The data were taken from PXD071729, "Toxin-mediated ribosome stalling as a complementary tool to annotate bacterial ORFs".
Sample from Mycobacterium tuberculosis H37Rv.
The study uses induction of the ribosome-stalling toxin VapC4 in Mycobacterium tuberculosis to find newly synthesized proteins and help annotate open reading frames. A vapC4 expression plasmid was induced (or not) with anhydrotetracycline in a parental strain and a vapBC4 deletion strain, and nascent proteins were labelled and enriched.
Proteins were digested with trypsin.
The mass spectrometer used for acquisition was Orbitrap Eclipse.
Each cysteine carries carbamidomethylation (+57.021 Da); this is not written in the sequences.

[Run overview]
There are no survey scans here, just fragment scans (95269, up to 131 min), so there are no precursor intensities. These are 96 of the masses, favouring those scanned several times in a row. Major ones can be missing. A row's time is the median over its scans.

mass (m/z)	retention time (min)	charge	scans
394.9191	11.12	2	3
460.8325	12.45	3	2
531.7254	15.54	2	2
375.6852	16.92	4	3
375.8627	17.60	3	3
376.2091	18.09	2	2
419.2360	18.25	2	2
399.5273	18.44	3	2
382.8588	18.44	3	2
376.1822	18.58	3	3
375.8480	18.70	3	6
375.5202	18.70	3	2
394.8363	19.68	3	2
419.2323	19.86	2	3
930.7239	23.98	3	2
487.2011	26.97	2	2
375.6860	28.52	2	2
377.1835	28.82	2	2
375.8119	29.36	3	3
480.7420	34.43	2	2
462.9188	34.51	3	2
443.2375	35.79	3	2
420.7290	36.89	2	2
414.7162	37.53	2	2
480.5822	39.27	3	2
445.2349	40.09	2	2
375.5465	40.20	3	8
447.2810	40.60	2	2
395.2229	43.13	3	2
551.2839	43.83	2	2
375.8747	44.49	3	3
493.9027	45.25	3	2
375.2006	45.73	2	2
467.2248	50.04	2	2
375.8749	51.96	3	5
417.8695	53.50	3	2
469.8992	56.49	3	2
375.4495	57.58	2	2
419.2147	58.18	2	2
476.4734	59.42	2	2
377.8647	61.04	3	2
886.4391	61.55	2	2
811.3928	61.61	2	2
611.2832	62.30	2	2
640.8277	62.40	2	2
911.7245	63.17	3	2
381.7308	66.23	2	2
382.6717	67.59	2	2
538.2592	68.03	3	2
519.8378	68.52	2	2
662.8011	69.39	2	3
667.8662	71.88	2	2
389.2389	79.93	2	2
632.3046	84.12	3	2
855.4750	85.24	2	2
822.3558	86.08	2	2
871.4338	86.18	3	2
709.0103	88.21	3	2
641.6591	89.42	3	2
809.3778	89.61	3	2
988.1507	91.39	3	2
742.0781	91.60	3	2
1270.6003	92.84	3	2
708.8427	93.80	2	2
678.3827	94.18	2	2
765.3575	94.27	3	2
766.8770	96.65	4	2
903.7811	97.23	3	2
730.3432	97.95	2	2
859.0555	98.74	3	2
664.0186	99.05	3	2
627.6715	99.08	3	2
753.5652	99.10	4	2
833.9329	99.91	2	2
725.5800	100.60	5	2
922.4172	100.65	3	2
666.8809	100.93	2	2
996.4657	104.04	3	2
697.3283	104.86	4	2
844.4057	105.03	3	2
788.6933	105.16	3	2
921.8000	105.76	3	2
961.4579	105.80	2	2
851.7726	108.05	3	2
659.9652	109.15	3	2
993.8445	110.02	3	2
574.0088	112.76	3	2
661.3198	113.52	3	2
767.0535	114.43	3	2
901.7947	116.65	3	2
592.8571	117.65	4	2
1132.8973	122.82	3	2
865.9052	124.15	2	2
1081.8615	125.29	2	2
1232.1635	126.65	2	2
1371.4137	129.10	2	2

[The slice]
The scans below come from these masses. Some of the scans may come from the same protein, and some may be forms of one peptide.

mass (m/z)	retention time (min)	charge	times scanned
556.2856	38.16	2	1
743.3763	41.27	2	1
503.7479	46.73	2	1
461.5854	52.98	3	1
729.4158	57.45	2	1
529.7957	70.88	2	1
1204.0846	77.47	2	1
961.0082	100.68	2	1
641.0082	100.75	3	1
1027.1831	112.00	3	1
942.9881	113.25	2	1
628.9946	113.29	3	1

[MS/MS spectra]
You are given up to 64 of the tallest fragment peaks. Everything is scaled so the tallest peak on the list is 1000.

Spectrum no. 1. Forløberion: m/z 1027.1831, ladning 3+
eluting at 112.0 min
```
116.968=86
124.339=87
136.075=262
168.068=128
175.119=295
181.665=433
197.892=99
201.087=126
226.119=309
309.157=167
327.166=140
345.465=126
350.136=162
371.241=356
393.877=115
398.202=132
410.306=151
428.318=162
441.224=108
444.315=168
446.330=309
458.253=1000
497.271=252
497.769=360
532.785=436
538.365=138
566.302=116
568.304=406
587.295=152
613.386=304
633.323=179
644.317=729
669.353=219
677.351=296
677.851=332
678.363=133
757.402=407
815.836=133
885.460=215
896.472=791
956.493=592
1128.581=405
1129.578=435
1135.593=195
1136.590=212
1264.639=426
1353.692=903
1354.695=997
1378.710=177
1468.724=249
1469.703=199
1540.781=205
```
Sequence: LPTLLEDNPAAELYADPQTAAQLGEPWR
Confidence in the match: confident
Next best: none
Annotation: 458.253 y3, 1354.695 y12 M+1, 1353.692 y12, 896.472 b8, 644.317 y5, 956.493 y8, 1129.578 y10 M+1, 1264.639 b12, 757.402 y6, 1128.581 y10, 677.851 y12++ M+1, 226.119 internal PQ, 677.351 y12++, 175.119 y1, 136.075 Y immonium, 1468.724 y13, 885.460 y7, 1136.590 b11 M+1, 1540.781 b14, 1135.593 b11, 309.157 internal PQT-H2O, 350.136 internal YAD, 587.295 y4, 327.166 internal PQT, 538.365 b5, 398.202 internal PQTA, 201.087 internal AE, 441.224 y3-NH3

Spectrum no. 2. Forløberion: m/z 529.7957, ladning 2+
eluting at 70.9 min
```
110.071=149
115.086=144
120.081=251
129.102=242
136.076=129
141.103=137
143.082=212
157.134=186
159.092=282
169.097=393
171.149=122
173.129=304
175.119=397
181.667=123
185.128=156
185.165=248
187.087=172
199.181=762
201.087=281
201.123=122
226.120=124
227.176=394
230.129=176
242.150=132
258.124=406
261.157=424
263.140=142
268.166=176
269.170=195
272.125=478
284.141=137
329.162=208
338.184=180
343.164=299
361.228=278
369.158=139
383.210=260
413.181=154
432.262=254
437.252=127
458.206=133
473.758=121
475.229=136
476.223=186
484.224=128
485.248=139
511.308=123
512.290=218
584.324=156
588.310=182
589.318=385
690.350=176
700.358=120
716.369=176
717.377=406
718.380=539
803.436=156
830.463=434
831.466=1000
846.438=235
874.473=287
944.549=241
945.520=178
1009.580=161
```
Sequence: LAALDDALTR
Confidence in the match: probable
Next best: none
Annotation: 175.119 y1, 874.473 y8, 157.134 a2, 945.520 y9, 690.350 y6, 803.436 y7, 185.128 b2

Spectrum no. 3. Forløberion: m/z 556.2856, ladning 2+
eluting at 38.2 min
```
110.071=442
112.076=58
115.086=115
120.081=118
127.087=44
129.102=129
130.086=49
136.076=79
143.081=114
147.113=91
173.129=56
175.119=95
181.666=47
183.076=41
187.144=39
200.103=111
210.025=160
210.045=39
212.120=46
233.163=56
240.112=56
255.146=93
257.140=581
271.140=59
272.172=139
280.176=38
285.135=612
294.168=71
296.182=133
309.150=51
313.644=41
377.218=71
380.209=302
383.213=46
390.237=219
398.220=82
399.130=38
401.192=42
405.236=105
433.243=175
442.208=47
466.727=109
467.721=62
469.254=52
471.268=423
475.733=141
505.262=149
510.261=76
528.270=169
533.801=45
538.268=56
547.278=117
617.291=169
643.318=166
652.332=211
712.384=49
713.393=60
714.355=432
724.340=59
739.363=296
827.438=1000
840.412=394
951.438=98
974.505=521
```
Sequence: HFLAGDAQPR
Confidence in the match: confident
Next best: none
Annotation: 827.438 y8, 285.135 b2, 257.140 a2, 974.505 y9, 110.071 H immonium, 714.355 y7, 471.268 y4, 380.209 b3-H2O, 643.318 y6, 272.172 y2, 120.081 F immonium, 547.278 prec-H2O++, 200.103 internal AQ, 175.119 y1, 255.146 y2-NH3, 398.220 b3, 469.254 b4
Further peaks fit a co-eluting peptide: AAQTSFDSGVK, charge 2, m/z 555.77; its peaks: 143.081 b2, 147.113 y1, 271.140 b3, 390.237 y4, 505.262 y5, 652.332 y6, 739.363 y7, 840.412 y8

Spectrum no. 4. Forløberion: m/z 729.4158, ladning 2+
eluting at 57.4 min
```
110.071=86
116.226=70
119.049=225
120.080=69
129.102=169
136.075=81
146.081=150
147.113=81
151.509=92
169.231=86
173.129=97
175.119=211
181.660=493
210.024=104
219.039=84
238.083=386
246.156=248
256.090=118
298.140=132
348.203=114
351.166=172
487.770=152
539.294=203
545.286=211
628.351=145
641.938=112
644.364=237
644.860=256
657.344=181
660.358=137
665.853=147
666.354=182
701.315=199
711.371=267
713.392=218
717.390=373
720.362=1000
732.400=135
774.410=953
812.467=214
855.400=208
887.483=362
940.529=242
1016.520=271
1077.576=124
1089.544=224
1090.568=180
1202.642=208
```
Sequence: AVPIHQAIVAPDAR
Confidence in the match: confident
Next best: none
Annotation: 644.860 y12++ M+1, 246.156 y2, 940.529 y9, 644.364 y12++, 812.467 y8, 175.119 y1, 539.294 y10++, 628.351 y6, 1077.576 y10, 110.071 H immonium

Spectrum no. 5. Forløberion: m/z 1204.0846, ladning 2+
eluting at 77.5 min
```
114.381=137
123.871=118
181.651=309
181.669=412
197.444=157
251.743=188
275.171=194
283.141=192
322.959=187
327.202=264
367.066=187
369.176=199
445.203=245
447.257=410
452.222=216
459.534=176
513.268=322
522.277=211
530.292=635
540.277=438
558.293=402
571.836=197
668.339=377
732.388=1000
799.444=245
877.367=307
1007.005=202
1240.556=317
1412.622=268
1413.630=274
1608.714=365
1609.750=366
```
Sequence: LGSSGGVLGAPVGDETYDGEVTAQK
Confidence in the match: probable
Next best: none
Annotation: 732.388 y7, 530.292 a7, 540.277 b7-H2O, 447.257 y4, 558.293 b7, 1608.714 y15, 1240.556 y11, 1413.630 y13 M+1, 1412.622 y13, 327.202 internal GGVL, 799.444 b10, 369.176 internal PVGD, 275.171 y2

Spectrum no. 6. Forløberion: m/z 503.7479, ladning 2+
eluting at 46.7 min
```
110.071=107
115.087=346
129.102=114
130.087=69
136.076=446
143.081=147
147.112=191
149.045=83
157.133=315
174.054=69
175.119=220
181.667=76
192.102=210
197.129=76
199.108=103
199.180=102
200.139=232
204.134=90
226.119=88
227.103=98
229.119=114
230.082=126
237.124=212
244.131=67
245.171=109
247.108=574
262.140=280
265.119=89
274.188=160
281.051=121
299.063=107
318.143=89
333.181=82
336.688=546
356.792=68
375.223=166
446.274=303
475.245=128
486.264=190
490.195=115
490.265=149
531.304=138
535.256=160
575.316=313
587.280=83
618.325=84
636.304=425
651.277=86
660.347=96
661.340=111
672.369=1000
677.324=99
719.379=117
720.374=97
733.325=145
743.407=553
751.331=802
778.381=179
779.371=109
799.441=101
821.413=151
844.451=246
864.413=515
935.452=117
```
Sequence: AALDTCLDK
Confidence in the match: confident
Next best: none
Annotation: 751.331 y6, 864.413 y7, 636.304 y5, 115.087 a2, 262.140 y2, 147.112 y1, 375.223 y3, 535.256 y4, 143.081 b2, 733.325 y6-H2O, 935.452 y8, 490.195 internal LDTC, 129.102 y1-H2O, 130.087 y1-NH3, 244.131 y2-H2O
Further peaks fit a co-eluting peptide: YTAPEISAR, charge 2, m/z 504.26; its peaks: 175.119 y1, 265.119 b2, 446.274 y4, 575.316 y5, 672.369 y6, 743.407 y7, 844.451 y8

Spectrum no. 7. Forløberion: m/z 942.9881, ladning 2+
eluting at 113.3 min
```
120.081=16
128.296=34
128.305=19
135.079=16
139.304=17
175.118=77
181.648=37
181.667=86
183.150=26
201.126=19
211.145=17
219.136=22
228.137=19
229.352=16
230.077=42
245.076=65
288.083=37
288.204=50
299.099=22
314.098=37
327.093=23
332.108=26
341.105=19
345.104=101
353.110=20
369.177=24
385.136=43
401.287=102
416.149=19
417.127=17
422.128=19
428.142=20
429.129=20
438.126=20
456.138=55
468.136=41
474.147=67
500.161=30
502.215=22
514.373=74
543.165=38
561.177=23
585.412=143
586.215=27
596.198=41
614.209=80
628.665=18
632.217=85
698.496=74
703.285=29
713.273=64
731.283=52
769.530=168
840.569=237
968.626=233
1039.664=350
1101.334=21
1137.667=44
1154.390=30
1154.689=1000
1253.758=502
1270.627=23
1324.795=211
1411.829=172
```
Sequence: GGDDESAVDAQAALALLLR
Confidence in the match: confident
Next best: none
Annotation: 1154.689 y11, 1253.758 y12, 1039.664 y10, 840.569 y8, 968.626 y9, 1324.795 y13, 1411.829 y14, 769.530 y7, 585.412 y5, 401.287 y3, 345.104 b4, 632.217 b7, 614.209 b7-H2O, 175.118 y1, 698.496 y6, 514.373 y4, 474.147 b5, 245.076 internal DE, 713.273 b8-H2O, 456.138 b5-H2O, 731.283 b8, 288.204 y2, 1137.667 y11-NH3, 230.077 b3, 543.165 b6-H2O, 288.083 internal GDD, 314.098 internal DES-H2O, 703.285 a8, 332.108 internal DES, 561.177 b6, 327.093 b4-H2O, 417.127 internal GDDE

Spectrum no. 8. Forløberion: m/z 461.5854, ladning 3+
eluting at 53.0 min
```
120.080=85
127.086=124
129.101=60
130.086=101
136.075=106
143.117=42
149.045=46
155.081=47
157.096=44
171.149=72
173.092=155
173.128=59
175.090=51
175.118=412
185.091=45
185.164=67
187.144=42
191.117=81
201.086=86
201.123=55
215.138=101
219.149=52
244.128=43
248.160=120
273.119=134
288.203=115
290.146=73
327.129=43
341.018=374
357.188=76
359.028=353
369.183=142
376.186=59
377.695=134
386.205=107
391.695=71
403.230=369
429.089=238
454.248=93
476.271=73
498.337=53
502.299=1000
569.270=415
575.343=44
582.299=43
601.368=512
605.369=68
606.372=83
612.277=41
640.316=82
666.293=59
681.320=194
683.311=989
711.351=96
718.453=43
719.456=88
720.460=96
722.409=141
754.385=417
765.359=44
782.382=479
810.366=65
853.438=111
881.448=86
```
Sequence: AERPDNVVVLDR
Confidence in the match: confident
Next best: none
Annotation: 502.299 y4, 683.311 b6, 601.368 y5, 782.382 b7, 754.385 a7, 569.270 b5, 175.118 y1, 403.230 y3, 173.092 a2, 273.119 y2-NH3, 386.205 y3-NH3, 881.448 b8, 201.086 b2, 357.188 b3, 290.146 y2, 391.695 b7++, 765.359 b7-NH3, 327.129 internal PDN

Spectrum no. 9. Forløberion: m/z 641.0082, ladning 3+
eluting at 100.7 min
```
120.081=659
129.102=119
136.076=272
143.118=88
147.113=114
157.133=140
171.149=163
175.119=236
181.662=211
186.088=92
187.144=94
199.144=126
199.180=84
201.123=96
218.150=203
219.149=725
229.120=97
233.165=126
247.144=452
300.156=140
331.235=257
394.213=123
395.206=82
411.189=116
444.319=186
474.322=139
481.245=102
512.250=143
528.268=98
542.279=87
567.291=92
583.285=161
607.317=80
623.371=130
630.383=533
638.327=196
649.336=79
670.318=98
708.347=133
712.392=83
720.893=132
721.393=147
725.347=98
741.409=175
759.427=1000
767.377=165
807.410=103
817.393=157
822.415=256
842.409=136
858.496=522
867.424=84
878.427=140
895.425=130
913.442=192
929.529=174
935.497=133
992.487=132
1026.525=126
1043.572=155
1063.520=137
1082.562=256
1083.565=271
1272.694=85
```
Sequence: VFFSPATGANAVEGEILAK
Confidence in the match: confident
Next best: none
Annotation: 759.427 y7, 219.149 a2, 120.081 F immonium, 630.383 y6, 858.496 y8, 247.144 b2, 331.235 y3, 218.150 y2, 444.319 y4, 741.409 y7-H2O, 929.529 y9, 1043.572 y10, 721.393 y15++ M+1, 512.250 internal PATGAN, 300.156 internal AVE, 1063.520 b11, 992.487 b10, 720.893 y15++, 394.213 b3, 129.102 y1-H2O, 147.113 y1, 807.410 b8, 481.245 b4, 229.120 internal VE, 201.123 y2-NH3, 186.088 internal AN, 649.336 b6

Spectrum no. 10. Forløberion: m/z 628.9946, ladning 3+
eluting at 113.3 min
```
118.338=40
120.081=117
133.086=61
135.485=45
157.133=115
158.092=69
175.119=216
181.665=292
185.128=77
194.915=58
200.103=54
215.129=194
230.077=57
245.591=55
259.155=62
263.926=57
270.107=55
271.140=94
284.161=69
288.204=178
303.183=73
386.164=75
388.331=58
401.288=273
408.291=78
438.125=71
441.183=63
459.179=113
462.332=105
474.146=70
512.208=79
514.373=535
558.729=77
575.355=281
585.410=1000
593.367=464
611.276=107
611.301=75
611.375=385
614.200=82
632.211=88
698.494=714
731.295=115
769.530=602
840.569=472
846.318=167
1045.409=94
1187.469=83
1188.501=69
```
The same neutral mass as scan 7, at another charge and at about the same time. Recurring here: scan 7's y1, y2, y3, y4, y5, y6, y7 and y8.
Sequence: GGDDESAVDAQAALALLLR
Confidence in the match: confident
Next best: none
Annotation: 585.410 y5, 698.494 y6, 769.530 y7, 514.373 y4, 840.569 y8, 401.288 y3, 175.119 y1, 288.204 y2, 846.318 b9, 157.133 internal AL-CO, 271.140 internal AQA, 1045.409 b11, 632.211 b7, 614.200 b7-H2O, 185.128 internal AL, 474.146 b5, 158.092 y1-NH3, 230.077 b3, 200.103 internal AQ

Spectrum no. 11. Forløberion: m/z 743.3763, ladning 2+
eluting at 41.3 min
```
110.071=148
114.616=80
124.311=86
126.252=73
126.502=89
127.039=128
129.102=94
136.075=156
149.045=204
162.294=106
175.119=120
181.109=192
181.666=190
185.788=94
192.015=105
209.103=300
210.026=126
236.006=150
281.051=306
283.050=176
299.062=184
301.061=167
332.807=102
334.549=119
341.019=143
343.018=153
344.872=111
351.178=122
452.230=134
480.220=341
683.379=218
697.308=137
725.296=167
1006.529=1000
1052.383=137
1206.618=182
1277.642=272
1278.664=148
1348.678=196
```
Sequence: HAAAEPPEPPSAGVR
Confidence in the match: confident
Next best: none
Annotation: 1006.529 y10, 480.220 b5, 209.103 b2, 1277.642 y13, 683.379 y7, 1348.678 y14, 181.109 a2, 1206.618 y12, 110.071 H immonium, 351.178 b4, 175.119 y1

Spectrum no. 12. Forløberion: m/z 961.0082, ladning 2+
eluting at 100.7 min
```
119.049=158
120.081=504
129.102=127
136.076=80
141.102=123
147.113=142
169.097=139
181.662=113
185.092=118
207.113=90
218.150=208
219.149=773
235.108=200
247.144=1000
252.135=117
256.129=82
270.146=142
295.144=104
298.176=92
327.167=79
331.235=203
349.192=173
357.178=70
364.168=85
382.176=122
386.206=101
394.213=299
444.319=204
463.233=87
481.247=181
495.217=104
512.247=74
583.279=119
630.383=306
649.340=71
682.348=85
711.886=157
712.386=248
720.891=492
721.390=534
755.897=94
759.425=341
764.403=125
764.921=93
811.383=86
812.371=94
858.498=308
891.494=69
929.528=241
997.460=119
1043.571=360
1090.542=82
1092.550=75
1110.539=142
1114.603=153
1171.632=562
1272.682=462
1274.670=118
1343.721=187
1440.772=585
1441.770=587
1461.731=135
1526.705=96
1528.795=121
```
The same neutral mass as scan 9, at another charge and at about the same time. Recurring here: that scan's y3, y4, y6, y7, y8, y9, y10 and y15++.
Sequence: VFFSPATGANAVEGEILAK
Confidence in the match: confident
Next best: none
Annotation: 247.144 b2, 219.149 a2, 1441.770 y15 M+1, 1440.772 y15, 1171.632 y12, 721.390 y15++ M+1, 120.081 F immonium, 720.891 y15++, 1272.682 y13, 1043.571 y10, 759.425 y7, 858.498 y8, 630.383 y6, 394.213 b3, 712.386 y15-H2O++ M+1, 929.528 y9, 218.150 y2, 444.319 y4, 331.235 y3, 235.108 internal FS, 1343.721 y14, 481.247 b4, 711.886 y15-H2O++, 1114.603 y11, 147.113 y1, 270.146 internal PAT, 169.097 internal PA, 129.102 y1-H2O, 764.403 y16++, 141.102 internal PA-CO, 382.176 internal FFS, 185.092 internal SP, 252.135 internal PAT-H2O, 295.144 internal FF, 755.897 y16-NH3++, 207.113 internal FS-CO, 463.233 b4-H2O, 364.168 internal FFS-H2O, 256.129 internal SPA, 327.167 internal PATG, 512.247 internal PATGAN, 649.340 b6, 357.178 internal SPAT

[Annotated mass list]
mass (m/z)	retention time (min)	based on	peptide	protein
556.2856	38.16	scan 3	HFLAGDAQPR	Nuclease SbcCD subunit D (Q50699)
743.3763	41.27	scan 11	HAAAEPPEPPSAGVR	Possible conserved transmembrane alanine and glycine rich protein (I6XF52)
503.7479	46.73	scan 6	AALDTCLDK	Nuclease SbcCD subunit D (Q50699)
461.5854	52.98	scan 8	AERPDNVVVLDR	Nuclease SbcCD subunit D (Q50699)
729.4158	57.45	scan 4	AVPIHQAIVAPDAR	Rv0786c
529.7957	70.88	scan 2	LAALDDALTR	Nuclease SbcCD subunit D (Q50699)
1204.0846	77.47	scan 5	LGSSGGVLGAPVGDETYDGEVTAQK	Possible conserved transmembrane alanine and glycine rich protein (I6XF52)
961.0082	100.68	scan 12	VFFSPATGANAVEGEILAK	Possible conserved transmembrane alanine and glycine rich protein (I6XF52)
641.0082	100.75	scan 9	VFFSPATGANAVEGEILAK	Possible conserved transmembrane alanine and glycine rich protein (I6XF52)
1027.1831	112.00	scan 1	LPTLLEDNPAAELYADPQTAAQLGEPWR	Rv0786c
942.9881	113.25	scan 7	GGDDESAVDAQAALALLLR	Nuclease SbcCD subunit D (Q50699)
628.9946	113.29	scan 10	GGDDESAVDAQAALALLLR	Nuclease SbcCD subunit D (Q50699)

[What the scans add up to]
- Scans 1 and 4: 2 peptides of Protein Rv0786c (Rv0786c, P71839). These scans cover residues 55-82 and 173-186 of its 212 residues.
- Scans 2, 3, 6, 7, 8 and 10: 5 peptides of Nuclease SbcCD subunit D (Rv1277, Q50699). These scans cover residues 50-59, 137-148, 212-221, 336-344 and 392-410 of its 417 residues.
- Scans 5, 9, 11 and 12: 3 peptides of Possible conserved transmembrane alanine and glycine rich protein (Rv2721c, I6XF52). These scans cover residues 163-187, 264-282 and 625-639 of its 699 residues.